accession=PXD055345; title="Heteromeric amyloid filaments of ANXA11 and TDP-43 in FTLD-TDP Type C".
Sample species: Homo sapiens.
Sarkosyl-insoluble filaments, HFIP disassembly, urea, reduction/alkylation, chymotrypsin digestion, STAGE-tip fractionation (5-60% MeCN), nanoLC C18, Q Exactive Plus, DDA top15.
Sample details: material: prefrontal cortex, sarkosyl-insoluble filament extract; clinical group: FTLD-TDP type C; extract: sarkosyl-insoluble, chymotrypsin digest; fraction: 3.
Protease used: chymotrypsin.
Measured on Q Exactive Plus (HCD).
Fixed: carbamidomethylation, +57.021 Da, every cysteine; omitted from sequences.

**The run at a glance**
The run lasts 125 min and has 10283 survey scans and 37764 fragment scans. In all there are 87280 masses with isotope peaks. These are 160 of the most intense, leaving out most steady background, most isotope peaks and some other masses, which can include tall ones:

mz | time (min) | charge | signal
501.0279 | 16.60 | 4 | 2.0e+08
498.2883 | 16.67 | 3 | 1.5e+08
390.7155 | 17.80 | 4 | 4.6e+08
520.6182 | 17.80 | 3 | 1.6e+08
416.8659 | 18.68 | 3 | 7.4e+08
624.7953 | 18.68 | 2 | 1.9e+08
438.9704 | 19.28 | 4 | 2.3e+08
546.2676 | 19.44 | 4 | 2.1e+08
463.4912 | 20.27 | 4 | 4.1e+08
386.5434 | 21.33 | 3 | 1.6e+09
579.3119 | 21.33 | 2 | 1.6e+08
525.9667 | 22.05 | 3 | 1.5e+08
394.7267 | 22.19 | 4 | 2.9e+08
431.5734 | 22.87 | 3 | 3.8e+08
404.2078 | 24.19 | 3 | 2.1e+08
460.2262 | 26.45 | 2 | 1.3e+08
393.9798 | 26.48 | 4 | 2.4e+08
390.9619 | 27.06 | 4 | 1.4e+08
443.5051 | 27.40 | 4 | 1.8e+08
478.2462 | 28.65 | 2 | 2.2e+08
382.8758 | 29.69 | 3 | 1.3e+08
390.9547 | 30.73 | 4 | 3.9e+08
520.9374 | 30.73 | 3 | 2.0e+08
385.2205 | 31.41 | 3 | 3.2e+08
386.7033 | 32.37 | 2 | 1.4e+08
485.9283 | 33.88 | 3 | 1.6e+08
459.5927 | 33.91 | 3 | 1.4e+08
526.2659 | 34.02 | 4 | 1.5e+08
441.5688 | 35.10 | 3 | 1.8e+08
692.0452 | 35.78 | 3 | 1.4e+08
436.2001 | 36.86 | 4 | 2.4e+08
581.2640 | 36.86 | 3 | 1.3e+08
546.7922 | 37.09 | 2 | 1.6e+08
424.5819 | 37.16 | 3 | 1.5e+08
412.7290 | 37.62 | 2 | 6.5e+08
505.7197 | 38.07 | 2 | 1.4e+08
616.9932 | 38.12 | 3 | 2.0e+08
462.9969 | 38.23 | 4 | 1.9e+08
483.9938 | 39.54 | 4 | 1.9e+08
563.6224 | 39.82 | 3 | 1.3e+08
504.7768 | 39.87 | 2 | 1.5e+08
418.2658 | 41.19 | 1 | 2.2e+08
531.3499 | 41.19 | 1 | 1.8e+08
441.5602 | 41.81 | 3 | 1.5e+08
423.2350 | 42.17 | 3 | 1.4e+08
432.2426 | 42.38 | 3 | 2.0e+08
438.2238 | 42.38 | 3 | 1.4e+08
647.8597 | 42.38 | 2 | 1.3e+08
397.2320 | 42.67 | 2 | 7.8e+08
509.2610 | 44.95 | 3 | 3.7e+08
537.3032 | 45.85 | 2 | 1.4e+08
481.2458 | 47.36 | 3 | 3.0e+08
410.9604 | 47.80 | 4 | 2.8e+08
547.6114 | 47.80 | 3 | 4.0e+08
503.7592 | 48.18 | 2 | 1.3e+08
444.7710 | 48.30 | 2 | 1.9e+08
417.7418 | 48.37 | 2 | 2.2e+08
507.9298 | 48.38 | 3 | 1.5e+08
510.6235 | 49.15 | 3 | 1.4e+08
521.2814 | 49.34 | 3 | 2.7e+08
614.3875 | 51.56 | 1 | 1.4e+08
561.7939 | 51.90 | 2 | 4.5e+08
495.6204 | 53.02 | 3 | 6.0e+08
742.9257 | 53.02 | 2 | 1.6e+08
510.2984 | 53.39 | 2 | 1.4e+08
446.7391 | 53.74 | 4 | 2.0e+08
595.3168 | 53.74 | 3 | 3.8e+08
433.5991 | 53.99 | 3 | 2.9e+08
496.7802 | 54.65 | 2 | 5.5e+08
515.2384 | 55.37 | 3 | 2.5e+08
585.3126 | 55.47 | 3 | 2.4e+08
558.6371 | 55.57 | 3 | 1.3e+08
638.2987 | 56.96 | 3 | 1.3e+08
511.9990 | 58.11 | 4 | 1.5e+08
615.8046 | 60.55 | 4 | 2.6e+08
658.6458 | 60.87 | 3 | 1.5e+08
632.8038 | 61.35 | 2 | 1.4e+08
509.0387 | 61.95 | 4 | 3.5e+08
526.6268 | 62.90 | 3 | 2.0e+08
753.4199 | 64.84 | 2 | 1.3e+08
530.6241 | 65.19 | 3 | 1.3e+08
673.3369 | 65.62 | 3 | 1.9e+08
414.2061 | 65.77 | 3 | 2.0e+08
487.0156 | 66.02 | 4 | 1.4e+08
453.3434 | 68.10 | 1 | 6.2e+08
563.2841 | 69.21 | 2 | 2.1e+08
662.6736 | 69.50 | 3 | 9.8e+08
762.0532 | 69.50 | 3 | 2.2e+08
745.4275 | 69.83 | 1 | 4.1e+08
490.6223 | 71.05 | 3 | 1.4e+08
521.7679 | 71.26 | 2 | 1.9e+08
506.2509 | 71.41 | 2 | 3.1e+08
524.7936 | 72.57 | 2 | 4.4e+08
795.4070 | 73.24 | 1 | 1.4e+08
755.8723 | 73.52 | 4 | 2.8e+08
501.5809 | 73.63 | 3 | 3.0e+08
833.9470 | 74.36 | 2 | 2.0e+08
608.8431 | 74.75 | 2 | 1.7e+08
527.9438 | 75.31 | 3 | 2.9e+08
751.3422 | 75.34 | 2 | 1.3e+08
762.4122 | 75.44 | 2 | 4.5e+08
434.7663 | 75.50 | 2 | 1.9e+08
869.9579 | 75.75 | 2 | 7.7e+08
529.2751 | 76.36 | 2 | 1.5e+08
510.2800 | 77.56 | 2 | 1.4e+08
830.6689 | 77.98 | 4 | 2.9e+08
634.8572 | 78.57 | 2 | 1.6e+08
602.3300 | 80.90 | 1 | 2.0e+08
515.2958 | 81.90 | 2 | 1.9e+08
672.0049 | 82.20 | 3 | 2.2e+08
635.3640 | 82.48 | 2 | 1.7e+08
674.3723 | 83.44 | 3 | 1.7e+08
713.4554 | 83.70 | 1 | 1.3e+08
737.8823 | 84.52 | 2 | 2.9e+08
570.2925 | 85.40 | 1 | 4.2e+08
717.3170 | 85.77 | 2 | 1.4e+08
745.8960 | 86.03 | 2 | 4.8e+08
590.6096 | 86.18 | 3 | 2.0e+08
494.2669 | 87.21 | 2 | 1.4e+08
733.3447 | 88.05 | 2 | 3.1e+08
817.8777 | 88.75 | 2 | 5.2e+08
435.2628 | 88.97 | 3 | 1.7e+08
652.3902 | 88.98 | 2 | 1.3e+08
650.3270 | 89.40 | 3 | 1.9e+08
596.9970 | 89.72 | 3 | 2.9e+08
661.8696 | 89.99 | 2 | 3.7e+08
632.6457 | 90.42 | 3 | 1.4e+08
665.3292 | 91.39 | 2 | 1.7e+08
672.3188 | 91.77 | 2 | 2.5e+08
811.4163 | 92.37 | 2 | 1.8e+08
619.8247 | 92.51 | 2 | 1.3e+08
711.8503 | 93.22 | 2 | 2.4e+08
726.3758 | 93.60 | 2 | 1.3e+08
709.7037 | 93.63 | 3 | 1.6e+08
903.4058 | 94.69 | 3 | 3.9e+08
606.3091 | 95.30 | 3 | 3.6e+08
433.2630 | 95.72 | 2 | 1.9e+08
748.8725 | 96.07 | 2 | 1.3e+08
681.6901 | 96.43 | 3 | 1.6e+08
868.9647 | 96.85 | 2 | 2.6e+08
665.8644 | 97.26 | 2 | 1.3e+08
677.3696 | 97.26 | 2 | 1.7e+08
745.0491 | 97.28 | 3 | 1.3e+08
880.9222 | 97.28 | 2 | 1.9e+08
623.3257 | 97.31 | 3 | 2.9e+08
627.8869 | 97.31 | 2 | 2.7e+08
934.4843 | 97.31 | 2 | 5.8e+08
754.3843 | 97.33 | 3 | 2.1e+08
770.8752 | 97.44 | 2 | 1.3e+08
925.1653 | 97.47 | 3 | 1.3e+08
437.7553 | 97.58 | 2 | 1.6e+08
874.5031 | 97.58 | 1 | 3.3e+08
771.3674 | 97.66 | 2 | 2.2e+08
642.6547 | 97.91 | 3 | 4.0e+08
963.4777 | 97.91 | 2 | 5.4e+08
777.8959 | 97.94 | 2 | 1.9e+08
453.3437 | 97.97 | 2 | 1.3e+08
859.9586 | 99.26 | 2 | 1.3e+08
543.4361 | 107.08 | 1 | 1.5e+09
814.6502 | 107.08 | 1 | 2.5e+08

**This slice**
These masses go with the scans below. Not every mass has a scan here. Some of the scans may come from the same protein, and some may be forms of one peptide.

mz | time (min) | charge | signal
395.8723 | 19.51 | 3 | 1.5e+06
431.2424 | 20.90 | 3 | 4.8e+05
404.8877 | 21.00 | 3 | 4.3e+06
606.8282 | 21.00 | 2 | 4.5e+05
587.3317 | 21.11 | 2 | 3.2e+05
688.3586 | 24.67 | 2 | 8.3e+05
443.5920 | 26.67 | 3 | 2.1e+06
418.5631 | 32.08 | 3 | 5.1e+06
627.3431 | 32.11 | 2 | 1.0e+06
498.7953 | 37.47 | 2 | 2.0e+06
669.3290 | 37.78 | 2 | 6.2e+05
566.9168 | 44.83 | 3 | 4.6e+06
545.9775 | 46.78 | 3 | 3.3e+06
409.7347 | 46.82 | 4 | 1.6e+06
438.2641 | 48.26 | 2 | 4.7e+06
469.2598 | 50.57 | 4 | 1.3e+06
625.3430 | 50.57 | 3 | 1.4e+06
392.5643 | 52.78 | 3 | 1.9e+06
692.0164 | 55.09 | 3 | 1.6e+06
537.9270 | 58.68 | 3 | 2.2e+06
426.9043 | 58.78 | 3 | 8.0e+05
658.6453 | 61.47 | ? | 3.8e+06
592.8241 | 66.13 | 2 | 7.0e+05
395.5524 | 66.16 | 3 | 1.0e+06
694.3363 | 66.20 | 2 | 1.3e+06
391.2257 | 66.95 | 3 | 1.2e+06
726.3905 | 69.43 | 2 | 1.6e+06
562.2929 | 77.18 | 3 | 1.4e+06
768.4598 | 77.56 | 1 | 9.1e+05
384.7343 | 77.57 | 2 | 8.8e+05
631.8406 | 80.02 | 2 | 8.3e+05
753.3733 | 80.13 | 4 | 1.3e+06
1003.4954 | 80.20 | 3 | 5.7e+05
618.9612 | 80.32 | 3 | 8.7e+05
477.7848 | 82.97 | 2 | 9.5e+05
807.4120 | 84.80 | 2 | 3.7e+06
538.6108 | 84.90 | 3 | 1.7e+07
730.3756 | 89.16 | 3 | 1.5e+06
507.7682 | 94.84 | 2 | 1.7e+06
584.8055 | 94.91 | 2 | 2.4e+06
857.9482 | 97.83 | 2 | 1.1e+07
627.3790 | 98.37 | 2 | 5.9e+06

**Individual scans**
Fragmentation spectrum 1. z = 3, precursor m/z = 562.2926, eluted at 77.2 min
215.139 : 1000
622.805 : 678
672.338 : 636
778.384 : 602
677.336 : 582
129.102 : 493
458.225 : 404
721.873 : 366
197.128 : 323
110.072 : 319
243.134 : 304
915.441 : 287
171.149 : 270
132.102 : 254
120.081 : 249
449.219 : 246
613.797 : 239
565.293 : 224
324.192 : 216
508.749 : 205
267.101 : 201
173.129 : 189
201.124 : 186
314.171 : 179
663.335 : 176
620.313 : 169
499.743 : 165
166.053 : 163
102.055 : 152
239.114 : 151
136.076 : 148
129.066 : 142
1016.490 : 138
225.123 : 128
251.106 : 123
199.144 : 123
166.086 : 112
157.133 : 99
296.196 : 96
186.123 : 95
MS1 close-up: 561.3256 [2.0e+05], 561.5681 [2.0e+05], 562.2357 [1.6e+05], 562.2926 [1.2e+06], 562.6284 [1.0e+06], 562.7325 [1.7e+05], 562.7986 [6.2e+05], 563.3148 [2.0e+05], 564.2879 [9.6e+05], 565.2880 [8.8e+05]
Assigned peaks: 166.086 is y1, 620.313 is y5, 677.336 is y6, 778.384 is y7, 915.441 is y8, 458.225 is y8^2, 1016.490 is y9, 508.749 is y9^2, 565.293 is y10^2, 622.805 is y11^2, 672.338 is y12^2, 721.873 is y13^2, 243.134 is b2, 449.219 is y8-H2O^2, 499.743 is y9-H2O^2, 613.797 is y11-H2O^2, 663.335 is y12-H2O^2, 225.123 is b2-H2O, 324.192 is b3-H2O, 102.055 is a1, 215.139 is a2, 171.149 is int. VV-CO, 199.144 is int. VV, 239.114 is int. TH, 314.171 is int. VVD, 110.072 is immonium H, 120.081 is immonium F
Proposed peptides:
* EIVVDLTHTGPSNRF (0.99)

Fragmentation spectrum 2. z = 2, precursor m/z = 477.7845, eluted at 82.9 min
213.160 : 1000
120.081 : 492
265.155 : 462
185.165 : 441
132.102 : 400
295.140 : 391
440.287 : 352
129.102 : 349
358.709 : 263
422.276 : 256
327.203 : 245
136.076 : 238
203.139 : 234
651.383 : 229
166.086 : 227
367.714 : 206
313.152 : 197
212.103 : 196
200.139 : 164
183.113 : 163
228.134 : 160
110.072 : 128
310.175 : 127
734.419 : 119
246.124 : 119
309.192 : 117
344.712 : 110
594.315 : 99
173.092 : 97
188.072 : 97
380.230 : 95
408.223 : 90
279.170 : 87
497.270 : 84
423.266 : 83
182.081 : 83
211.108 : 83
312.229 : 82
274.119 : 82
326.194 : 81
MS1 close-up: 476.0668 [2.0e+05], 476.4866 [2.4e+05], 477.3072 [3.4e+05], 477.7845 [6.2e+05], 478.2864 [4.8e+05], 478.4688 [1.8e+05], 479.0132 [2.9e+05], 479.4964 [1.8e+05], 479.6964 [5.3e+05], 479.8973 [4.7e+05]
Assigned peaks: 132.102 is y1, 203.139 is y2, 228.134 is b2, 327.203 is b3, 440.287 is b4, 651.383 is b6, 497.270 is y5-H2O, 211.108 is b2-NH3, 309.192 is b3-H2O, 310.175 is b3-NH3, 422.276 is b4-H2O, 734.419 is b7-H2O, 200.139 is a2, 295.140 is int. PNT-H2O, 312.229 is int. VVL, 313.152 is int. PNT
Proposed peptides:
* QVVLPNTAL (0.99)

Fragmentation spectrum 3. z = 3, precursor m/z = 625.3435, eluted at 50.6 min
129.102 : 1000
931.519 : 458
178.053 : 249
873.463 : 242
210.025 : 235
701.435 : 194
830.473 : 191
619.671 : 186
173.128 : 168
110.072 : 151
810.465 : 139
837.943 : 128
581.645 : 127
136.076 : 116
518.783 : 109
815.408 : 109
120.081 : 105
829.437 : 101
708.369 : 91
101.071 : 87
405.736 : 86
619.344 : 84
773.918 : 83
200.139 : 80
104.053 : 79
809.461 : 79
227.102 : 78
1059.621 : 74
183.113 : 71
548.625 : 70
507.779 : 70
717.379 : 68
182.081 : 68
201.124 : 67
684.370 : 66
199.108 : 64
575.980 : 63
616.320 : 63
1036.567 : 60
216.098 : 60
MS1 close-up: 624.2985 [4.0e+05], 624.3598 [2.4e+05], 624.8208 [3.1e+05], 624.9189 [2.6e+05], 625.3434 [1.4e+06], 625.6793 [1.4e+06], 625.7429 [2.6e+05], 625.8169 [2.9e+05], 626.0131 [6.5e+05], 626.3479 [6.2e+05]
Assigned peaks: 701.435 is y6, 830.473 is y7, 931.519 is y8, 1059.621 is y9, 717.379 is y12^2, 773.918 is y13^2, 837.943 is y14^2, 873.463 is y15^2, 200.139 is b2, 684.370 is b6, 815.408 is b7, 708.369 is y12-H2O^2, 829.437 is y14-NH3^2, 183.113 is b2-NH3, 619.344 is p-H2O^3, 619.671 is p-NH3^3, 216.098 is int. SQ, 101.071 is immonium Q, 104.053 is immonium M
Proposed peptides:
* KAQLENMKTESQRVVL (0.99)

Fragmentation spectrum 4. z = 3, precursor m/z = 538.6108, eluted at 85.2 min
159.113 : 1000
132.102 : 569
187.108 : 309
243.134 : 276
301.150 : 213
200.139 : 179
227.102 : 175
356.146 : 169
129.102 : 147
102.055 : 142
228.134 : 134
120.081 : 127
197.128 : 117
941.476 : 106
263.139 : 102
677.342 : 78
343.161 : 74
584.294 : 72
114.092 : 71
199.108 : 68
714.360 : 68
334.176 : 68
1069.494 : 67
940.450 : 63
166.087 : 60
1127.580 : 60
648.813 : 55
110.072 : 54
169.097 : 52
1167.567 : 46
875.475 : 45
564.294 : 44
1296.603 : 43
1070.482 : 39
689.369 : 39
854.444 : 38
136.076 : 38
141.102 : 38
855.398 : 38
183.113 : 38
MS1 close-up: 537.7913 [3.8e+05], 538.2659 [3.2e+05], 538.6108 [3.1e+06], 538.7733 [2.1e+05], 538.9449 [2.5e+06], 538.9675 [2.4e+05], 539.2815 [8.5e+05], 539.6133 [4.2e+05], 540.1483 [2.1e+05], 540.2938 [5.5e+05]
Assigned peaks: 132.102 is y1, 714.360 is y12^2, 187.108 is b2, 301.150 is b3, 1127.580 is b10, 564.294 is b10^2, 677.342 is b12^2, 114.092 is y1-H2O, 243.134 is y2-H2O, 169.097 is b2-H2O, 875.475 is b8-H2O, 159.113 is a2, 199.108 is int. PE-CO, 200.139 is int. NL-CO, 227.102 is int. PE, 228.134 is int. NL, 343.161 is int. NLD, 356.146 is int. PEE, 102.055 is immonium E, 110.072 is immonium H, 120.081 is immonium F
Proposed peptides:
* SVNLDVKHFSPEEL (0.90)

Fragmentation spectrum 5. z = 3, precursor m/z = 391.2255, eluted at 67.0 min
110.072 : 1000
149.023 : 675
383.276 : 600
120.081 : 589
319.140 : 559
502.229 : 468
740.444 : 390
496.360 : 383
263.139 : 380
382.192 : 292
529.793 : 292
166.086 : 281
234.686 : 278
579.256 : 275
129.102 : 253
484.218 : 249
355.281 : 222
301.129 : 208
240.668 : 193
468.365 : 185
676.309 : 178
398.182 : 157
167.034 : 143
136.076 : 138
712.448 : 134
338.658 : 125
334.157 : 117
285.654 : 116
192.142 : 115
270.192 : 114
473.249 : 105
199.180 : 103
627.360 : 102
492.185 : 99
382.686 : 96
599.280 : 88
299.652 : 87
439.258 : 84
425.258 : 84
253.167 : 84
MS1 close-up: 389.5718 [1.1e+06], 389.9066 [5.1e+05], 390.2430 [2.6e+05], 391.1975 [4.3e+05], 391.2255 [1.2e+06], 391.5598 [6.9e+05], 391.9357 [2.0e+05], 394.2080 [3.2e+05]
Assigned peaks: 319.140 is y2, 579.256 is y4, 676.309 is y5, 338.658 is y5^2, 473.249 is y7^2, 529.793 is y8^2, 383.276 is b3, 192.142 is b3^2, 496.360 is b4, 301.129 is y2-H2O, 199.180 is a2, 355.281 is a3, 468.365 is a4, 270.192 is int. IR, 398.182 is int. PYH, 110.072 is immonium H, 136.076 is immonium Y
Proposed peptides:
* IIRIPPYHY (0.99)

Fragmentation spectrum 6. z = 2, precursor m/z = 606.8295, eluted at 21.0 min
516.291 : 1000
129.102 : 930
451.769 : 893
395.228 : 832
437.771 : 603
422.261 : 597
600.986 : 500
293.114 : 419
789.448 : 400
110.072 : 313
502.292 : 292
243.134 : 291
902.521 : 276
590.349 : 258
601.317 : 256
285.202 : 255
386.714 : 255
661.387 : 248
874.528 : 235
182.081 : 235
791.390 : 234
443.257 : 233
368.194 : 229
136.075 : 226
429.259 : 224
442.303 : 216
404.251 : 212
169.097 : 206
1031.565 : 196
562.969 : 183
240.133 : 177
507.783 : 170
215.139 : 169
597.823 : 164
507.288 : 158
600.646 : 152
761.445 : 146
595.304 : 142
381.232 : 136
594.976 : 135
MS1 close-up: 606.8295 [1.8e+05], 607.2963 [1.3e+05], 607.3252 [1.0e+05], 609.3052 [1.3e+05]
Assigned peaks: 182.081 is y1, 791.390 is y7, 285.202 is b2, 422.261 is b3, 590.349 is b5, 661.387 is b6, 789.448 is b7, 395.228 is b7^2, 902.521 is b8, 451.769 is b8^2, 1031.565 is b9, 516.291 is b9^2, 293.114 is y2-H2O, 404.251 is b3-H2O, 502.292 is b4-NH3, 386.714 is b7-NH3^2, 443.257 is b8-NH3^2, 507.288 is b9-H2O^2, 507.783 is b9-NH3^2, 597.823 is p-H2O^2, 169.097 is int. PA, 215.139 is int. LE-CO, 240.133 is int. PAA, 243.134 is int. LE, 368.194 is int. PAAQ, 110.072 is immonium H, 136.075 is immonium Y
Proposed peptides:
* RKHPAAQLEY (0.99)

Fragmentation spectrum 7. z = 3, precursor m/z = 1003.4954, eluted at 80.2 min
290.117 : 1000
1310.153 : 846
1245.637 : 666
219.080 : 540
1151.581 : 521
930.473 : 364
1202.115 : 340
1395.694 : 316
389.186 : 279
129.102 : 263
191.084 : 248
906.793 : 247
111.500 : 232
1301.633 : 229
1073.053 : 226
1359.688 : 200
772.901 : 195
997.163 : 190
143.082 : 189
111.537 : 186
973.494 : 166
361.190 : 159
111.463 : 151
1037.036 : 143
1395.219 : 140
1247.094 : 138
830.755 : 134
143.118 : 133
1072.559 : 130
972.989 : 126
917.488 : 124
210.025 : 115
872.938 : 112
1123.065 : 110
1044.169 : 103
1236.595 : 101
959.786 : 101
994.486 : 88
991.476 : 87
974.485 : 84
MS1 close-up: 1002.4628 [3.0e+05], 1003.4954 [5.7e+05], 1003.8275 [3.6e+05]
Assigned peaks: 772.901 is y15^2, 872.938 is y17^2, 972.989 is y19^2, 1037.036 is y20^2, 1072.559 is y21^2, 1123.065 is y22^2, 1151.581 is y23^2, 1202.115 is y24^2, 1245.637 is y25^2, 1310.153 is y26^2, 1359.688 is y27^2, 906.793 is y27^3, 1395.219 is y28^2, 930.473 is y28^3, 219.080 is b2, 290.117 is b3, 389.186 is b4, 1301.633 is y26-NH3^2, 191.084 is a2, 361.190 is a4, 997.163 is p-H2O^3, 143.082 is int. AA, 973.494 is y19^2 iso1, 1073.053 is y21^2 iso1
Proposed peptides:
* SMAVESTGTAKAEAESRAEAARIEGEGSVL at M+1 (0.90)

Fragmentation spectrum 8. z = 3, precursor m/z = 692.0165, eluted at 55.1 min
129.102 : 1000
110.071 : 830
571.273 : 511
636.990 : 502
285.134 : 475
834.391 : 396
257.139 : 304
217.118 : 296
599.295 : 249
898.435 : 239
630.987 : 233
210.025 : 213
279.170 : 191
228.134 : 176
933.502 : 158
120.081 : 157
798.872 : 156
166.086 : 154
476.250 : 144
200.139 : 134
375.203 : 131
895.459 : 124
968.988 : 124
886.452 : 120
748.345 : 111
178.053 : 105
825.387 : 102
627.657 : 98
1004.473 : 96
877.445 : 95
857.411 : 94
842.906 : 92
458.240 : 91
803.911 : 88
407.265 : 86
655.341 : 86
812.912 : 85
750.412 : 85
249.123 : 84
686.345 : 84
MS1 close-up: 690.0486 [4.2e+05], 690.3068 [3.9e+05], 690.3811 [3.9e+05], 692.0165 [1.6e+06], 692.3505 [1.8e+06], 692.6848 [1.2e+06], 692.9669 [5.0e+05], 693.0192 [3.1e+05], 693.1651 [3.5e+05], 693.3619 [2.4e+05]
Assigned peaks: 166.086 is y1, 279.170 is y2, 407.265 is y3, 933.502 is y8, 895.459 is y15^2, 968.988 is y16^2, 285.134 is b2, 571.273 is b9^2, 748.345 is b12^2, 798.872 is b13^2, 834.391 is b14^2, 898.435 is b15^2, 886.452 is y15-H2O^2, 825.387 is b14-H2O^2, 257.139 is a2, 686.345 is p-NH3^3, 200.139 is int. AK, 655.341 is int. PQETAK, 110.071 is immonium H, 120.081 is immonium F
Proposed peptides:
* HFEVNDRKDPQETAKLF (0.99)

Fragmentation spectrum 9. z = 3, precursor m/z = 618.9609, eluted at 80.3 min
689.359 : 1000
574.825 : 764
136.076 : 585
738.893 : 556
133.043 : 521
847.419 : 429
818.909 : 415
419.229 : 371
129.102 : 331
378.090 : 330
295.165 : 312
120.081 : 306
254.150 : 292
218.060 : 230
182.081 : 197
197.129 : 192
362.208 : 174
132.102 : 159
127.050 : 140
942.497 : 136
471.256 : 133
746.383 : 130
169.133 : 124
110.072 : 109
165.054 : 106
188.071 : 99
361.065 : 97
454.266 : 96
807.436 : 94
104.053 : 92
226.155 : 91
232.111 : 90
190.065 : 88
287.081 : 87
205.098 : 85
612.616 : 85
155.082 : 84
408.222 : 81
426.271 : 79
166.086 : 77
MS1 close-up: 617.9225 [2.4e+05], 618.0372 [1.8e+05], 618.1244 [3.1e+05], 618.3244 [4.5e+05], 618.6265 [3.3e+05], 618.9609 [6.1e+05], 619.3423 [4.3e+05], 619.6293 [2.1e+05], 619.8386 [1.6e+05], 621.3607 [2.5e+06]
Assigned peaks: 132.102 is y1, 574.825 is y9^2, 689.359 is y12^2, 738.893 is y13^2, 818.909 is y14^2, 847.419 is y15^2, 218.060 is b2, 378.090 is b3, 133.043 is a1, 190.065 is a2, 612.616 is p-H2O^3, 120.081 is immonium F
Proposed peptides:
* CGCVGGDLREERVSFL at M+1 (0.90)

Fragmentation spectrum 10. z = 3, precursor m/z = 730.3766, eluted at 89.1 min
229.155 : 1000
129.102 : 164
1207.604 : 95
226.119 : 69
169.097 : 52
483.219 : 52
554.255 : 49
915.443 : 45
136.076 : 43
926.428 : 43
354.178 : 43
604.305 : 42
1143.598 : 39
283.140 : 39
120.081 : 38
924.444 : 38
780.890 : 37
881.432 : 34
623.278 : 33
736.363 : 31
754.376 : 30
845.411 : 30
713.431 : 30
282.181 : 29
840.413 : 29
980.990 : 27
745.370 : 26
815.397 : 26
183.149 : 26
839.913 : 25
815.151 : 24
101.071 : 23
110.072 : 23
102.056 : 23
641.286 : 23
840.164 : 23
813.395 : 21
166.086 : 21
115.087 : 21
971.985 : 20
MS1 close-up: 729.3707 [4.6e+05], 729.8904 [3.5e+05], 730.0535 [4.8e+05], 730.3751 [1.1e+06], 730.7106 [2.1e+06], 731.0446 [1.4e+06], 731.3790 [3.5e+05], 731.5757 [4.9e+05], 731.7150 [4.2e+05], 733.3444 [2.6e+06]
Assigned peaks: 229.155 is y2, 129.102 is b2^2, 926.428 is b7, 1207.604 is b10, 604.305 is b10^2, 745.370 is b13^2, 780.890 is b14^2, 845.411 is b15^2, 924.444 is b17^2, 980.990 is b18^2, 1143.598 is b10-CH4SO, 736.363 is b13-H2O^2, 915.443 is b17-H2O^2, 971.985 is b18-H2O^2, 169.097 is int. PA, 226.119 is int. PQ, 282.181 is int. PAL, 283.140 is int. PQG, 354.178 is int. PQGA, 483.219 is int. PQGAE, 554.255 is int. PQGAEA, 101.071 is immonium Q, 102.056 is immonium E, 136.076 is immonium Y
Proposed peptides:
* KKM[Oxidation]TEEYPALPQGAEASLPL (0.90)

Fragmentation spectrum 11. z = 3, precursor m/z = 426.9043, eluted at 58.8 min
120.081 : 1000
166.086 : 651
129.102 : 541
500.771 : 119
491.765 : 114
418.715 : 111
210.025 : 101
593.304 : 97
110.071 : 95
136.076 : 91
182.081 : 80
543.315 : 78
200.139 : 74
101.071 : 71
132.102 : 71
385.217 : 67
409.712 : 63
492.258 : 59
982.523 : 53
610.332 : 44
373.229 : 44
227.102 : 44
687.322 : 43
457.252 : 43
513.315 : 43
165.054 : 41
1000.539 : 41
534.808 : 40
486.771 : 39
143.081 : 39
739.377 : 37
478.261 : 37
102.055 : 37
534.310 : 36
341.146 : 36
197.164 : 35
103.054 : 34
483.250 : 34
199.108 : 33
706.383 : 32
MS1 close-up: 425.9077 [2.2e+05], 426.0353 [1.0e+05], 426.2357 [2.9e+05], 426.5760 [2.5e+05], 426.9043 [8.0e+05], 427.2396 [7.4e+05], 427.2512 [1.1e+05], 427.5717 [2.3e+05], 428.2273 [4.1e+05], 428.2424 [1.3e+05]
Assigned peaks: 166.086 is y1, 457.252 is b8^2, 1000.539 is b9, 500.771 is b9^2, 982.523 is b9-H2O, 491.765 is b9-H2O^2, 492.258 is b9-NH3^2, 101.071 is immonium Q, 120.081 is immonium F
Proposed peptides:
* KIRMQAQGSLF (0.90)

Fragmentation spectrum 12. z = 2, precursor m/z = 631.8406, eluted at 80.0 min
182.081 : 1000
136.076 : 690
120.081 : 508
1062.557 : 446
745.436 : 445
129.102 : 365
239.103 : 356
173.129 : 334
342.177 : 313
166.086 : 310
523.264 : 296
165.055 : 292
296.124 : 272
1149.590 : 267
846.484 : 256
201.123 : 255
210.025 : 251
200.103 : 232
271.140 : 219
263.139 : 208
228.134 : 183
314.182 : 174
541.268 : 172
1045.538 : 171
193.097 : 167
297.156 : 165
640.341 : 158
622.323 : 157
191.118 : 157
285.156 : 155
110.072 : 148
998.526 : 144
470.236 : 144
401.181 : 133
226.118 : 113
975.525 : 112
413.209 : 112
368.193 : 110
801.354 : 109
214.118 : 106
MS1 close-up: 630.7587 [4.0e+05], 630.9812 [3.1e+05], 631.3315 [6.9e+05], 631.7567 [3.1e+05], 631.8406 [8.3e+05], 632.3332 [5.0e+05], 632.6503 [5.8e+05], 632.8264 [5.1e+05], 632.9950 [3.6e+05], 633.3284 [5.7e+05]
Assigned peaks: 166.086 is y1, 745.436 is y6, 846.484 is y7, 975.525 is y8, 1062.557 is y9, 1149.590 is y10, 201.123 is b2, 998.526 is b9, 1045.538 is y9-NH3, 173.129 is a2, 120.081 is immonium F
Proposed peptides:
* LSSETPRINVF (0.99)

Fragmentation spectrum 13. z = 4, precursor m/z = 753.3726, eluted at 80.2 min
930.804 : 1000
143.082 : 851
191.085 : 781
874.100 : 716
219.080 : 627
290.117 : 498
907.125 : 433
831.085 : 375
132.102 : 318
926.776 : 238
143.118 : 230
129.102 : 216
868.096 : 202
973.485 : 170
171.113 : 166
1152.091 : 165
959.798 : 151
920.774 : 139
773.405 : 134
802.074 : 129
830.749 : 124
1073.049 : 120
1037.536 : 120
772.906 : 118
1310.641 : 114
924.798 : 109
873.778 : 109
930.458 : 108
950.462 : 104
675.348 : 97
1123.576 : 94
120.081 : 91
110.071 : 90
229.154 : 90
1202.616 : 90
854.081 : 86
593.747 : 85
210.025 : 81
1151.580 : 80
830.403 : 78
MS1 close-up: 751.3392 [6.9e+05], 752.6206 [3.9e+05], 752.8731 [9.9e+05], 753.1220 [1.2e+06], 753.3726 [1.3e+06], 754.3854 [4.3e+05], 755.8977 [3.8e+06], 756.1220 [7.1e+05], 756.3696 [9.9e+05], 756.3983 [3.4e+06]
Assigned peaks: 132.102 is y1, 772.906 is y15^2, 1151.580 is y23^2, 830.749 is y25^3, 873.778 is y26^3, 930.458 is y28^3, 219.080 is b2, 290.117 is b3, 191.085 is a2, 773.405 is y15^2 iso1, 831.085 is y25^3 iso1, 1152.091 is y23^2 iso1
Proposed peptides:
* SMAVESTGTAKAEAESRAEAARIEGEGSVL at M+3 (0.60)

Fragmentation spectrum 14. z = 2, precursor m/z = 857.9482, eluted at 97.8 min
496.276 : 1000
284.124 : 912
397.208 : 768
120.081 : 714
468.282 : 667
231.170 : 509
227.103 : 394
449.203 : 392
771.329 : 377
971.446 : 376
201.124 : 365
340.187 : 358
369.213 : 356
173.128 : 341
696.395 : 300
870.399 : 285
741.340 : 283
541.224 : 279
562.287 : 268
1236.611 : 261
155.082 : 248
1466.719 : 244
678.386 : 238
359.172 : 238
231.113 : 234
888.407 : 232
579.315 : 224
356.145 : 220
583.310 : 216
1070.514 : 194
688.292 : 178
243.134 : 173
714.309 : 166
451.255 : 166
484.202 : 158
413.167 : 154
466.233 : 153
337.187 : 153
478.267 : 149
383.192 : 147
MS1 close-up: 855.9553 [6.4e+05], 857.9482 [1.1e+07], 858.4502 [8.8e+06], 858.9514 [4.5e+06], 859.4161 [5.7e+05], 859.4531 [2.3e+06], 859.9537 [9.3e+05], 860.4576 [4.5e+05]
Assigned peaks: 231.170 is y2, 155.082 is b2, 284.124 is b3, 397.208 is b4, 496.276 is b5, 583.310 is b6, 696.395 is b7, 1236.611 is b12, 478.267 is b5-H2O, 678.386 is b7-H2O, 1466.719 is b14-H2O, 369.213 is a4, 468.282 is a5, 173.128 is int. SL-CO, 201.124 is int. SL, 227.103 is int. PE, 243.134 is int. EL, 340.187 is int. PEL, 356.145 is int. PEE, 413.167 is int. GPEE, 484.202 is int. PEEQ, 120.081 is immonium F
Proposed peptides:
* GPELVSLGPEEQFTVL (0.99)

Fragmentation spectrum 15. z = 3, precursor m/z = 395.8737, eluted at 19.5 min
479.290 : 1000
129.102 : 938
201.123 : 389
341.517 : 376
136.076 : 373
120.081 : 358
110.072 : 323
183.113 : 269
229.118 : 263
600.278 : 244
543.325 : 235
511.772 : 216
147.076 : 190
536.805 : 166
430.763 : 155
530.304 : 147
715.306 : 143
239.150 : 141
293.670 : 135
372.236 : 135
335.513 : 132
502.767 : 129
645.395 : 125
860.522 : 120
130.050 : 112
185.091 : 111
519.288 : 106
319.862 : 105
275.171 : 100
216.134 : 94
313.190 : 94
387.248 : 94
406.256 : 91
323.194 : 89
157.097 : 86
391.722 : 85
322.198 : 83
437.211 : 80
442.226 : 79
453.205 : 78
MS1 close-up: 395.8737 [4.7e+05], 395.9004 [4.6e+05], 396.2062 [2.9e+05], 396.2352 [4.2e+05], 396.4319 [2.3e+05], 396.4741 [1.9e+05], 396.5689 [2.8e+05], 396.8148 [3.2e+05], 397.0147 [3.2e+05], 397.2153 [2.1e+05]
Assigned peaks: 453.205 is y3, 600.278 is y4, 715.306 is y5, 293.670 is b5^2, 502.767 is b8^2, 239.150 is b2-NH3, 120.081 is b2-NH3^2, 136.076 is immonium Y
Proposed peptides:
* VRSKDFRDY (0.99)

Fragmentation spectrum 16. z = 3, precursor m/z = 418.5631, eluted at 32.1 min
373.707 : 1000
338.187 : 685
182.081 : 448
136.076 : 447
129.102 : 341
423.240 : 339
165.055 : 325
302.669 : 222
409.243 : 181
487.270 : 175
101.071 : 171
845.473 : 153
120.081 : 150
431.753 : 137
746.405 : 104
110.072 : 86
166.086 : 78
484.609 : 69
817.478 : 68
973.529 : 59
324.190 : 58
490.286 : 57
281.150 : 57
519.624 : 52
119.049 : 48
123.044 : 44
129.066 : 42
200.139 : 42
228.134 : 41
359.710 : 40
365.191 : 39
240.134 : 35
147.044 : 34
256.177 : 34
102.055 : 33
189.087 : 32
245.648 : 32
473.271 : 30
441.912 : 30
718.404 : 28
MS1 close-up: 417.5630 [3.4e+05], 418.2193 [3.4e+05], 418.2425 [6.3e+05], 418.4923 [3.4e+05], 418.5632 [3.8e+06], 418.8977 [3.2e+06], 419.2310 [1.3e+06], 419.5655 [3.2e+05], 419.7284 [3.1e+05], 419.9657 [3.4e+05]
Assigned peaks: 182.081 is y1, 281.150 is y2, 256.177 is b2, 490.286 is b4, 245.648 is b4^2, 302.669 is b5^2, 338.187 is b6^2, 746.405 is b7, 373.707 is b7^2, 845.473 is b8, 423.240 is b8^2, 973.529 is b9, 487.270 is b9^2, 120.081 is b2-NH3^2, 365.191 is b7-NH3^2, 817.478 is a8, 200.139 is int. VQ-CO, 228.134 is int. VQ, 101.071 is immonium Q, 110.072 is immonium H, 136.076 is immonium Y
Proposed peptides:
* RVPHNAAVQVY (0.99)

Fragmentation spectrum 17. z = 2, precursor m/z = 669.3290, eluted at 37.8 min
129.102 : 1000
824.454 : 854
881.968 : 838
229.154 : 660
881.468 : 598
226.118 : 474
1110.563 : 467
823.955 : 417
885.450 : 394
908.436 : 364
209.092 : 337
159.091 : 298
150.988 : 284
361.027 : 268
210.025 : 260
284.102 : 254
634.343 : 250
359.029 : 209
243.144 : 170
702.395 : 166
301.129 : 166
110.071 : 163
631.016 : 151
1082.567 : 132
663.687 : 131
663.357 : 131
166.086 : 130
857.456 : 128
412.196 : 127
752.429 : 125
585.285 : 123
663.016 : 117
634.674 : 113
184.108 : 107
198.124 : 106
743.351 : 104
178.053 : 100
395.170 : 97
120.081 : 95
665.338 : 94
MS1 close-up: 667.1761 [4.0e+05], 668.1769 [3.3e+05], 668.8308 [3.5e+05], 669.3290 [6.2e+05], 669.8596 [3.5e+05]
Assigned peaks: 166.086 is y1, 908.436 is y8, 301.129 is b2, 284.102 is b2-NH3, 412.196 is b3-NH3, 120.081 is immonium F, 159.091 is immonium W
Proposed peptides:
* WNKPEETKSAF at M+1 (0.75)

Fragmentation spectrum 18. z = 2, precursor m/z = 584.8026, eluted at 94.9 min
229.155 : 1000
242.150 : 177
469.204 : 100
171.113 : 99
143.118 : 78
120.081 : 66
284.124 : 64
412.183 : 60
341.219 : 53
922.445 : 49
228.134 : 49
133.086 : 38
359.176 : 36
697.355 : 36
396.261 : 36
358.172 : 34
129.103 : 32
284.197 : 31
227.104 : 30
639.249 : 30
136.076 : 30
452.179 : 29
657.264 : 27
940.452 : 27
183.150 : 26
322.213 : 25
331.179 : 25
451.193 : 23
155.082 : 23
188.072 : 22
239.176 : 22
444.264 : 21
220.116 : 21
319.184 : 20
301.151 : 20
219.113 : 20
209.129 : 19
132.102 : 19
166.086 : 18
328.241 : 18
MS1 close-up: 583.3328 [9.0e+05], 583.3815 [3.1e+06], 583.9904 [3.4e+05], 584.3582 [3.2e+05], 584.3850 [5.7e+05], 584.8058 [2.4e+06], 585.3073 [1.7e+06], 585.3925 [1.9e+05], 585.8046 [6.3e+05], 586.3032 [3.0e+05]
Assigned peaks: 132.102 is y1, 229.155 is y2, 697.355 is y7, 171.113 is b2, 284.197 is b3, 341.219 is b4, 940.452 is b10, 922.445 is b10-H2O, 143.118 is a2, 155.082 is int. GP, 227.104 is int. PE, 284.124 is int. GPE, 359.176 is int. LGMG, 412.183 is int. PEGQ
Proposed peptides:
* GLLGMGPEGQPL (0.99)

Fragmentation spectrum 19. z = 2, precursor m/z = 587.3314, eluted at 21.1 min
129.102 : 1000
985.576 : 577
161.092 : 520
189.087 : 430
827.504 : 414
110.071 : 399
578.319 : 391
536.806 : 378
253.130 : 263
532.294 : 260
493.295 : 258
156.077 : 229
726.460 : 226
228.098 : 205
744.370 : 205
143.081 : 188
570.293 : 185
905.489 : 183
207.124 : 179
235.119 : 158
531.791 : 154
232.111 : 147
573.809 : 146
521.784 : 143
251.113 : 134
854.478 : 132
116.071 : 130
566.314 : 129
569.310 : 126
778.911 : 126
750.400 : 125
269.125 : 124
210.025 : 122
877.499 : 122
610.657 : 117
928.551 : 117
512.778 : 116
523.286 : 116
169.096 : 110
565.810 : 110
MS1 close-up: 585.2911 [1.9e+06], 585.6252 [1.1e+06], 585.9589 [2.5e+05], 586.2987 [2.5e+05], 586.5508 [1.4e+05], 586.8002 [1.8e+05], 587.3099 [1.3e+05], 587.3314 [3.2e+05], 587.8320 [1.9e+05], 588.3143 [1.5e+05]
Assigned peaks: 726.460 is y7, 827.504 is y8, 928.551 is y9, 985.576 is y10, 493.295 is y10^2, 536.806 is y11^2, 189.087 is b2, 521.784 is b11^2, 228.098 is b3-H2O, 512.778 is b11-H2O^2, 161.092 is a2, 578.319 is p-H2O^2
Proposed peptides:
* TSGTTGRPKGVL (0.99)

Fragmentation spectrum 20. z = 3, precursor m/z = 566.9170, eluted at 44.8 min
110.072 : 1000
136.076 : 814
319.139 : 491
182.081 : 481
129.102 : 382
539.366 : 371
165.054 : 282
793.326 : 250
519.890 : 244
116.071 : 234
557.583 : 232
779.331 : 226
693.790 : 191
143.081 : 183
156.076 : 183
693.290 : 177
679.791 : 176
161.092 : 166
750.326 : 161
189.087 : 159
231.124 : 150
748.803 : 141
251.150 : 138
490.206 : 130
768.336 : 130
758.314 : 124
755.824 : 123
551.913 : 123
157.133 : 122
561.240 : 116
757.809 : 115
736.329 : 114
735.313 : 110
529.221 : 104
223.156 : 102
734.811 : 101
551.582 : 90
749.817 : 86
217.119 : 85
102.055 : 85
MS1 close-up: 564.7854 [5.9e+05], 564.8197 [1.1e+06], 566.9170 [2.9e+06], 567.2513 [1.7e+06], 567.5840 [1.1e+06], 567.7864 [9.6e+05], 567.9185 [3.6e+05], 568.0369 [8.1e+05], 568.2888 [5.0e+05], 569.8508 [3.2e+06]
Assigned peaks: nothing assigned
Proposed peptides: none found

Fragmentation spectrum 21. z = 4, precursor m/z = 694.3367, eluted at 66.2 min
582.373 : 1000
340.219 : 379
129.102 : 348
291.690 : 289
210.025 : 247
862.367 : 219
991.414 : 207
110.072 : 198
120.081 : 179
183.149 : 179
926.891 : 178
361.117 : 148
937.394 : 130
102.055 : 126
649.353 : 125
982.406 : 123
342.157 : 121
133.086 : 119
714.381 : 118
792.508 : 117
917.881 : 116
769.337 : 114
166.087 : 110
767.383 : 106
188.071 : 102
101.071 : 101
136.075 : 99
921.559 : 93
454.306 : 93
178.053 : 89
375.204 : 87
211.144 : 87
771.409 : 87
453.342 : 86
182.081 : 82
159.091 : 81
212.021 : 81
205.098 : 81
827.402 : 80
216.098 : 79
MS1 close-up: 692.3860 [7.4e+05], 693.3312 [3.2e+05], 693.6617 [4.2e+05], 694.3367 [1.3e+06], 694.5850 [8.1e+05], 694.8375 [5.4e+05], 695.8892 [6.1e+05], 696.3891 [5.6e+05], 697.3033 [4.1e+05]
Assigned peaks: 205.098 is y1, 342.157 is y2, 937.394 is y8, 769.337 is y13^2, 862.367 is y15^2, 926.891 is y16^2, 991.414 is y17^2, 582.373 is b5, 291.690 is b5^2, 340.219 is b6^2, 792.508 is b7, 921.559 is b8, 917.881 is y16-H2O^2, 982.406 is y17-H2O^2, 183.149 is int. PL-CO, 211.144 is int. PL, 101.071 is immonium Q, 102.055 is immonium E, 110.072 is immonium H, 159.091 is immonium W
Proposed peptides:
* LRALQPLEEGEDEEKVSHQAGDHW at M+1 (0.90)

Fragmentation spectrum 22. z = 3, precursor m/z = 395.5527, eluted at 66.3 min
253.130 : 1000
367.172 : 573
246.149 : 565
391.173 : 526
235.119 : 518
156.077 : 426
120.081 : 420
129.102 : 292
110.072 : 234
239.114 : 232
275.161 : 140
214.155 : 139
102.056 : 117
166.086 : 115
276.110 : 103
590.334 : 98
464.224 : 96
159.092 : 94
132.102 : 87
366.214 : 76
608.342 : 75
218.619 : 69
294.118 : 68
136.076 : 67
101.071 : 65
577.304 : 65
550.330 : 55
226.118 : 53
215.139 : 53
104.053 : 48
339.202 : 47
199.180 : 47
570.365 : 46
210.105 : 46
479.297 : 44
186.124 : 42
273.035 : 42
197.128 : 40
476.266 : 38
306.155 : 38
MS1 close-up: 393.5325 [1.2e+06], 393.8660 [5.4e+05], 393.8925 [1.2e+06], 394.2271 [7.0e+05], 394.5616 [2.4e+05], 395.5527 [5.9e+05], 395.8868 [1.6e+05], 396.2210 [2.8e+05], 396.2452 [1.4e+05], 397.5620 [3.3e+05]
Assigned peaks: 156.077 is y1, 253.130 is y2, 366.214 is y3, 479.297 is y4, 608.342 is y5, 239.114 is b2, 367.172 is b3, 464.224 is b4, 577.304 is b5, 235.119 is y2-H2O, 590.334 is y5-H2O, 226.118 is int. QP, 339.202 is int. QPL, 101.071 is immonium Q, 102.056 is immonium E, 110.072 is immonium H
Proposed peptides:
* THQPLELLPH (0.99)

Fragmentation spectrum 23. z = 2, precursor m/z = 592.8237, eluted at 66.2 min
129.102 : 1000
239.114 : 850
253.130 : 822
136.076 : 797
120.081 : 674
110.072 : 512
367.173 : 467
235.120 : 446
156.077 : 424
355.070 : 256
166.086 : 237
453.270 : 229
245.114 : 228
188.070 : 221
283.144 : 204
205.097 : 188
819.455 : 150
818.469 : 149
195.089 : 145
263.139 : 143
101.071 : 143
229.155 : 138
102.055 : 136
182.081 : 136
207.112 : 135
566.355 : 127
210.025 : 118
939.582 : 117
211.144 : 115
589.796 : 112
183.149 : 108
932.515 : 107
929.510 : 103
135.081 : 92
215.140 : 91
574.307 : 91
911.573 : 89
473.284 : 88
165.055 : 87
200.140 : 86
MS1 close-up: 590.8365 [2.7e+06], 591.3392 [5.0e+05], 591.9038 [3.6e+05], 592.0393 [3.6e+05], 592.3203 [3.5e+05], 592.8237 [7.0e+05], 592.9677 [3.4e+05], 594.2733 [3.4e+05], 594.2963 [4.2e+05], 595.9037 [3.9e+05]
The same neutral mass as scan 22, at another charge and at about the same time. Shared peaks include that scan's b2, b3, y1 and y2.
Assigned peaks: 156.077 is y1, 253.130 is y2, 818.469 is y7, 239.114 is b2, 367.173 is b3, 932.515 is b8, 235.120 is y2-H2O, 929.510 is y8-NH3, 453.270 is int. PLEL, 566.355 is int. PLELL, 101.071 is immonium Q, 102.055 is immonium E, 110.072 is immonium H
Proposed peptides:
* THQPLELLPH (0.80)

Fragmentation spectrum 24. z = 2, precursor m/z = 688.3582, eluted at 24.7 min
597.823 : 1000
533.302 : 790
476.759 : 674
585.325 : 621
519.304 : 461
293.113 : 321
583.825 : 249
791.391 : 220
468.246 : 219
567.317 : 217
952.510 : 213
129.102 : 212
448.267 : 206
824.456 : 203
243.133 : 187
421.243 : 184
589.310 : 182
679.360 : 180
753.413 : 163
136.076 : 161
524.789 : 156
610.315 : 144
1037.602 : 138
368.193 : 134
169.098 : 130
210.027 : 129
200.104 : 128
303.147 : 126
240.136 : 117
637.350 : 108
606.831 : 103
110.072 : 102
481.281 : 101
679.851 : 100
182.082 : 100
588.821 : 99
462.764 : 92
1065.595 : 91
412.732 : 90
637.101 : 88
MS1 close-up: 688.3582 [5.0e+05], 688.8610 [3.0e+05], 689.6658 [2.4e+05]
Compared with scan 6, this peptide measures about 163.06 Da heavier. The peaks in common include that scan's y1 and y7. Moved by the same mass: that scan's b2 to 448.267 (b3 here), b3 to 585.325 (b4 here), b5 to 753.413 (b6 here), b6 to 824.456 (b7 here), b7 to 952.510 (b8 here).
Assigned peaks: 182.082 is y1, 791.391 is y7, 606.831 is y10^2, 448.267 is b3, 585.325 is b4, 753.413 is b6, 824.456 is b7, 412.732 is b7^2, 952.510 is b8, 476.759 is b8^2, 1065.595 is b9, 533.302 is b9^2, 597.823 is b10^2, 293.113 is y2-H2O, 303.147 is b2-NH3, 567.317 is b4-H2O, 468.246 is b8-NH3^2, 524.789 is b9-NH3^2, 588.821 is b10-H2O^2, 589.310 is b10-NH3^2, 1037.602 is a9, 679.360 is p-H2O^2, 679.851 is p-NH3^2, 169.098 is int. PA, 200.104 is int. AQ, 240.136 is int. PAA, 243.133 is int. LE, 368.193 is int. PAAQ, 610.315 is int. PAAQLE, 110.072 is immonium H, 136.076 is immonium Y
Proposed peptides:
* YRKHPAAQLEY (0.99)

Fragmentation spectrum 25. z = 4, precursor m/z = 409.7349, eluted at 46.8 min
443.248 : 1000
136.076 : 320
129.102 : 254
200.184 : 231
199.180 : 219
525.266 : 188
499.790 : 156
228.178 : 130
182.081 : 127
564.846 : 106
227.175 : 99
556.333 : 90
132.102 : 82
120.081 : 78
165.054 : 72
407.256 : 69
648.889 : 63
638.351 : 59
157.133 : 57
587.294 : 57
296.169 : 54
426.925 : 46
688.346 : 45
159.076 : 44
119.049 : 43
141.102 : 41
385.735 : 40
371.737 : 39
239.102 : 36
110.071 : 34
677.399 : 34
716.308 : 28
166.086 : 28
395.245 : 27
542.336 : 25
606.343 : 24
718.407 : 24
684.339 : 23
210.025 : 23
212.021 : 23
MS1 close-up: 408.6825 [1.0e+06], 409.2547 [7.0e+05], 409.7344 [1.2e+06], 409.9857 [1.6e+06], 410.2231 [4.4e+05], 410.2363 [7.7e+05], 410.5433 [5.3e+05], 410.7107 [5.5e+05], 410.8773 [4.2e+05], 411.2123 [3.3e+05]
Assigned peaks: 182.081 is y1, 239.102 is y2, 525.266 is y5, 638.351 is y6, 385.735 is b7^2, 443.248 is b8^2, 499.790 is b9^2, 556.333 is b10^2, 159.076 is int. TG, 199.180 is int. II-CO, 227.175 is int. II, 136.076 is immonium Y
Proposed peptides:
* IRGRTSVDIIKTGGY (0.90)

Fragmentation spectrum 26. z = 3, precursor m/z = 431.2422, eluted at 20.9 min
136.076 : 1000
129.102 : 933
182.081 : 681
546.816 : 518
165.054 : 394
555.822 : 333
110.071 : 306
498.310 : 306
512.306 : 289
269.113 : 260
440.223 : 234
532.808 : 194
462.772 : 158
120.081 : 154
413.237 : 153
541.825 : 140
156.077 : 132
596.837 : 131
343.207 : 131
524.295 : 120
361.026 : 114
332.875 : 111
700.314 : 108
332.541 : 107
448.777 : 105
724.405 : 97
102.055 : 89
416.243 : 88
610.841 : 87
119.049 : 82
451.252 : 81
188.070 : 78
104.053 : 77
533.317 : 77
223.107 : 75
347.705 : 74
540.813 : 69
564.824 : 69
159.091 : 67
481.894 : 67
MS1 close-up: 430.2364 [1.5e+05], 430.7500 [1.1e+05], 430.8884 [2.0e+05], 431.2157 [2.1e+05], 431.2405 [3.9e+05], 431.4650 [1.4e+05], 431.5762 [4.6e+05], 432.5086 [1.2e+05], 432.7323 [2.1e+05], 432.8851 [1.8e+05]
Assigned peaks: 182.081 is y1, 269.113 is y2, 724.405 is y6, 610.841 is y10^2, 440.223 is b4, 413.237 is b7^2, 462.772 is b8^2, 512.306 is b9^2, 555.822 is b10^2, 546.816 is b10-H2O^2, 136.076 is immonium Y
Proposed peptides:
* APRN[Deamidated]KTRVVSY (0.95)

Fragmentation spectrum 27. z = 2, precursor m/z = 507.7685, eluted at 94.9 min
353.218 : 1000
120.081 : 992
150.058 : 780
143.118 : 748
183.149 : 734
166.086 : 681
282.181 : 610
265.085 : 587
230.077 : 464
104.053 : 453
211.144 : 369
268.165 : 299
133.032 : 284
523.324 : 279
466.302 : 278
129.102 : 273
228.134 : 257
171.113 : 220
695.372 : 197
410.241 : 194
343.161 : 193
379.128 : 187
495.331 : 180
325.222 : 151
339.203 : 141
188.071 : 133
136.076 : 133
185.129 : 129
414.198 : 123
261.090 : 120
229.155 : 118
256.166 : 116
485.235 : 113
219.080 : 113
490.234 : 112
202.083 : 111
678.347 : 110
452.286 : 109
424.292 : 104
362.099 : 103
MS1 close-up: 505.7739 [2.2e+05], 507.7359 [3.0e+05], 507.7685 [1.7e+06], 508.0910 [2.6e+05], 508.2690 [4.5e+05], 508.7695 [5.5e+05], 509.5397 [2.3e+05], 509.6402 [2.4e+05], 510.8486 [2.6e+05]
Assigned peaks: 150.058 is y1, 265.085 is y2, 379.128 is y3, 171.113 is b2, 268.165 is b3, 452.286 is b5, 523.324 is b6, 362.099 is y3-NH3, 143.118 is a2, 424.292 is a5, 495.331 is a6, 256.166 is int. IAA, 282.181 is int. PIA, 343.161 is int. IND, 353.218 is int. PIAA, 414.198 is int. AIND, 466.302 is int. PIAAI, 104.053 is immonium M
Proposed peptides:
* GLPIAAINDM (0.99)

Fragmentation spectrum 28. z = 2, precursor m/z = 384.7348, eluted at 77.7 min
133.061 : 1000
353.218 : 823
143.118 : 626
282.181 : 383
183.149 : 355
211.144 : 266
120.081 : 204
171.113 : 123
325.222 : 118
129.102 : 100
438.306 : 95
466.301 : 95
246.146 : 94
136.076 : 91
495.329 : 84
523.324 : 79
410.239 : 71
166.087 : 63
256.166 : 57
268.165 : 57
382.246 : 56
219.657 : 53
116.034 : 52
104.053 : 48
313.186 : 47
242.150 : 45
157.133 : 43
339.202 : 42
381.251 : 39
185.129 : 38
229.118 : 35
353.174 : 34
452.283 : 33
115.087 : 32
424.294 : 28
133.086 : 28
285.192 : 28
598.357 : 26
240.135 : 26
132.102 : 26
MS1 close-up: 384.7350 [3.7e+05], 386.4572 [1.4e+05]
Relative to scan 27, this peptide measures about 246.07 Da lighter. Shared peaks include that scan's b2, b3, b5 and b6. Shifted by that mass: that scan's y3 to 133.061 (y1 here).
Assigned peaks: 133.061 is y1, 246.146 is y2, 598.357 is y6, 171.113 is b2, 268.165 is b3, 381.251 is b4, 452.283 is b5, 523.324 is b6, 116.034 is y1-NH3, 229.118 is y2-NH3, 143.118 is a2, 424.294 is a5, 495.329 is a6, 256.166 is int. IAA, 282.181 is int. PIA, 353.218 is int. PIAA, 466.301 is int. PIAAI
Proposed peptides:
* GLPIAAIN (0.95)

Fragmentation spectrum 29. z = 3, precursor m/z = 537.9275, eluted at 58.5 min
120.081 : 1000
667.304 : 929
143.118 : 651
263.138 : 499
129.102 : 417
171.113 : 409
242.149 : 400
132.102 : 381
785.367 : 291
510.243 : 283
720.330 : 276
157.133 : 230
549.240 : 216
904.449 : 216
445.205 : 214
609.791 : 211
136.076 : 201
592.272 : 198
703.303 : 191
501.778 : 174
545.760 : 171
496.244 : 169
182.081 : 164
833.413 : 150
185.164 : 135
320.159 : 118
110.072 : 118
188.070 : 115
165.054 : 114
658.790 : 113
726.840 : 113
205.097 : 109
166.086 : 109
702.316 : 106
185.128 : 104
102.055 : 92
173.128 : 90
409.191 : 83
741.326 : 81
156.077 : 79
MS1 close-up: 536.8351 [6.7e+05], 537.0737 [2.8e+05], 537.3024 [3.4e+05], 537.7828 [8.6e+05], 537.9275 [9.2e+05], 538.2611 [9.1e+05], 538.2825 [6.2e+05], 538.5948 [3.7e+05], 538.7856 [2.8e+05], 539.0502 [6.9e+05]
Assigned peaks: 132.102 is y1, 409.191 is b3, 205.097 is b3^2, 785.367 is b6, 510.243 is b8^2, 545.760 is b9^2, 609.791 is b10^2, 667.304 is b11^2, 658.790 is b11-NH3^2, 549.240 is int. PHAQD, 110.072 is immonium H, 120.081 is immonium F
Proposed peptides:
* DRHFTQPHAQDFL (0.99)

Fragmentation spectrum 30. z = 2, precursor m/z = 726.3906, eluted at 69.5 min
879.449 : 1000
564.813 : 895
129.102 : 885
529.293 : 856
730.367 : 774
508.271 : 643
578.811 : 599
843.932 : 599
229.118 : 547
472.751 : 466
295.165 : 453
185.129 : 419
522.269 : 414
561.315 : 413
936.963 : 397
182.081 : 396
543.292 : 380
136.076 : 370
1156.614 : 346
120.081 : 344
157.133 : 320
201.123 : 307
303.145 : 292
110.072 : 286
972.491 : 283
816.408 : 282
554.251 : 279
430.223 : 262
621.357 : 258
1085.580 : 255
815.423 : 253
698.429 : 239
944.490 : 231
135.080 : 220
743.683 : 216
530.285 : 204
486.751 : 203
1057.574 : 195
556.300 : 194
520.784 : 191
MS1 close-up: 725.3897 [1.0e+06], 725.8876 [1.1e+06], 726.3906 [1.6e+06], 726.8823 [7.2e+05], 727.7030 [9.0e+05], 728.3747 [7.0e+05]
Assigned peaks: 182.081 is y1, 295.165 is y2, 430.223 is b3, 816.408 is b6, 972.491 is b8, 486.751 is b8^2, 1085.580 is b9, 543.292 is b9^2, 1156.614 is b10, 578.811 is b10^2, 136.076 is immonium Y
Proposed peptides:
* RICKEEGVLALY at M+1 (0.99)

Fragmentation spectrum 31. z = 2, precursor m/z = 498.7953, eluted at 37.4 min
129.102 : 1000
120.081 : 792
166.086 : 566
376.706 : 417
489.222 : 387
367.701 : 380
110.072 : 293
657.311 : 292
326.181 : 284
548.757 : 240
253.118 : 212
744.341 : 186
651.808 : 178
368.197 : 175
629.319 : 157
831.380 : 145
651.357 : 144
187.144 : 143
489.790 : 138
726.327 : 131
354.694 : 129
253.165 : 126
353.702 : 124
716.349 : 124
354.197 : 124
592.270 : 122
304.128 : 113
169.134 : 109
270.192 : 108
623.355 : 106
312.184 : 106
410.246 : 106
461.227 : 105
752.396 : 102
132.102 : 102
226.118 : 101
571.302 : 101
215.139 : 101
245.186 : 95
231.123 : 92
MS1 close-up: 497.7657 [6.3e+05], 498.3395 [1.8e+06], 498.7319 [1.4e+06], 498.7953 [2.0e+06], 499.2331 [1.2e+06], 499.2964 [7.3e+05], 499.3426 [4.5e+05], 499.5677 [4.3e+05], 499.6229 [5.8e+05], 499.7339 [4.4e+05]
Assigned peaks: 132.102 is y1, 245.186 is y2, 651.357 is b6, 326.181 is b6^2, 376.706 is b7^2, 623.355 is y6-H2O, 226.118 is b2-NH3, 367.701 is b7-H2O^2, 489.790 is p-H2O^2, 110.072 is immonium H
Proposed peptides:
* KNITGHTLL (0.90)

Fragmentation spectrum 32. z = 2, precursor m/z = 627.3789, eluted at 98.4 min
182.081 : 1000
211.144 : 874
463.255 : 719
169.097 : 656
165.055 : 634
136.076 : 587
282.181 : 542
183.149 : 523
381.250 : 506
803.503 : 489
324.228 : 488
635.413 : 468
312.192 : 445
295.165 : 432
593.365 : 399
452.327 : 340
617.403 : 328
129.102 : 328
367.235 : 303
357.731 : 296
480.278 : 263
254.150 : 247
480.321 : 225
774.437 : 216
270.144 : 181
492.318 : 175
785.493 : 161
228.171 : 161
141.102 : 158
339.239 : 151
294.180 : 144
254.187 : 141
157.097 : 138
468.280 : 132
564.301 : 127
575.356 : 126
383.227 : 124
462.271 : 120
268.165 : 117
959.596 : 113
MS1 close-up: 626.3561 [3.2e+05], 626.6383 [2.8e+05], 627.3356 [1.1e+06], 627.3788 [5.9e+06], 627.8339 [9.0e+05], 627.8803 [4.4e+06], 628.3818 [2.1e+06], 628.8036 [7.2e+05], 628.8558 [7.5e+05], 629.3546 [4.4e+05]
Assigned peaks: 182.081 is y1, 295.165 is y2, 463.255 is y4, 564.301 is y5, 774.437 is y7, 157.097 is b2, 254.150 is b3, 367.235 is b4, 480.321 is b5, 959.596 is b10, 129.102 is a2, 339.239 is a4, 452.327 is a5, 270.144 is int. TPA, 282.181 is int. PAI, 294.180 is int. PLT-H2O, 312.192 is int. PLT, 324.228 is int. PLL, 383.227 is int. LTPA, 480.278 is int. PLTPA, 593.365 is int. PLTPAI, 635.413 is int. PLLPLT, 136.076 is immonium Y
Proposed peptides:
* GVPLLPLTPAIY (0.99)

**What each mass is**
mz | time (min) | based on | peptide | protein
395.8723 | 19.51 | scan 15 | VRSKDFRDY | MPC1
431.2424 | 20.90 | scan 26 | APRN[Deamidated]KTRVVSY | MVP
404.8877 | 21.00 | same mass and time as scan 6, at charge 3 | RKHPAAQLEY | ACSF3
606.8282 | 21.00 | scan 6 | RKHPAAQLEY | ACSF3
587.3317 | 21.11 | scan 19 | TSGTTGRPKGVL | ACSF3
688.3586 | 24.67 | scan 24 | YRKHPAAQLEY | ACSF3
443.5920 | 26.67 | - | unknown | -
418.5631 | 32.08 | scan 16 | RVPHNAAVQVY | MVP
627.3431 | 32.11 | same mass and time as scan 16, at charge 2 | RVPHNAAVQVY | MVP
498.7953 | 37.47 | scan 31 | KNITGHTLL | ACSF3
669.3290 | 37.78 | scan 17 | WNKPEETKSAF at M+1 (uncertain) | ACSF3, if the peptide is right
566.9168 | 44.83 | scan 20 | unknown | -
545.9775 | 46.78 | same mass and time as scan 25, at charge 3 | IRGRTSVDIIKTGGY | ACSF3
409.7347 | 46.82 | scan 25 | IRGRTSVDIIKTGGY | ACSF3
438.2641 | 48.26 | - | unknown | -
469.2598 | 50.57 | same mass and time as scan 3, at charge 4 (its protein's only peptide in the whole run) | KAQLENMKTESQRVVL | HIP1 (rests on one peptide)
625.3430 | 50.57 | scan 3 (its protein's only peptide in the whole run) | KAQLENMKTESQRVVL | HIP1 (rests on one peptide)
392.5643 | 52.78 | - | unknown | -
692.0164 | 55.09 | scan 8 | HFEVNDRKDPQETAKLF | MVP
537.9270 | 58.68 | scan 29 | DRHFTQPHAQDFL | ACSF3
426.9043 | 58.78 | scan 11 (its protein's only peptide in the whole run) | KIRMQAQGSLF | SLC25A14 (rests on one peptide)
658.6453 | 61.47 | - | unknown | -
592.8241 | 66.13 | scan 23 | THQPLELLPH (uncertain) | VXN, if the peptide is right
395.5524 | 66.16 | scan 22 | THQPLELLPH | VXN
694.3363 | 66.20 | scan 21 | LRALQPLEEGEDEEKVSHQAGDHW at M+1 | MVP
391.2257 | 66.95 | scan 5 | IIRIPPYHY | MVP
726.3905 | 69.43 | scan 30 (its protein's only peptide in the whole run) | RICKEEGVLALY at M+1 | SLC25A14 (rests on one peptide)
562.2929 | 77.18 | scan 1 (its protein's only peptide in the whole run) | EIVVDLTHTGPSNRF | NF1 (rests on one peptide)
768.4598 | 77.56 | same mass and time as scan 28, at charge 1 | GLPIAAIN | MPC1
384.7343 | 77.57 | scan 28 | GLPIAAIN | MPC1
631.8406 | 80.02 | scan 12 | LSSETPRINVF | ACSF3
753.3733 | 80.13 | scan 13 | SMAVESTGTAKAEAESRAEAARIEGEGSVL at M+3 (uncertain) | MVP, if the peptide is right
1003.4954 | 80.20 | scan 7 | SMAVESTGTAKAEAESRAEAARIEGEGSVL at M+1 | MVP
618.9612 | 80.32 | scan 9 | CGCVGGDLREERVSFL at M+1 | ACSF3
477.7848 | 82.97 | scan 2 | QVVLPNTAL | MVP
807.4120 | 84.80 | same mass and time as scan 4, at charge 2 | SVNLDVKHFSPEEL | CRYAB
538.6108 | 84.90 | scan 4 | SVNLDVKHFSPEEL | CRYAB
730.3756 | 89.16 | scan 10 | KKM[Oxidation]TEEYPALPQGAEASLPL | VXN
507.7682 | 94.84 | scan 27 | GLPIAAINDM | MPC1
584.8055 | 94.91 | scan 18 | GLLGMGPEGQPL | MVP
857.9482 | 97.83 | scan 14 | GPELVSLGPEEQFTVL | MVP
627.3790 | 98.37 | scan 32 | GVPLLPLTPAIY | ACSF3

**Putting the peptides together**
- Scans 2, 5, 7, 8, 14, 16, 18, 21 and 26: 9 peptides of Major vault protein (MVP, Q14764). These scans cover residues 7-15, 113-121, 334-357, 450-471, 483-498, 546-562, 713-742 and 847-858 of its 893 residues. Scan 13 may belong here too.
- Scans 6, 9, 12, 19, 24, 25, 29, 31 and 32: 9 peptides of Malonate--CoA ligase ACSF3, mitochondrial (ACSF3, Q4G176). These scans cover residues 86-101, 126-136, 164-175, 202-213, 280-290, 305-317, 344-352 and 468-482 of its 576 residues. Scan 17 may belong here too.
- Scans 10 and 22: 2 peptides of Vexin (VXN, Q8TAG6). These scans cover residues 51-60 and 152-171 of its 207 residues. Scan 23 may belong here too.
- Scans 11 and 30: 2 peptides of Brain mitochondrial carrier protein 1 (SLC25A14, O95258). These scans cover residues 93-104 and 166-176 of its 325 residues.
- Scans 15, 27 and 28: 3 peptides of Mitochondrial pyruvate carrier 1 (MPC1, Q9Y5U8). These scans cover residues 13-21 and 35-44 of its 109 residues.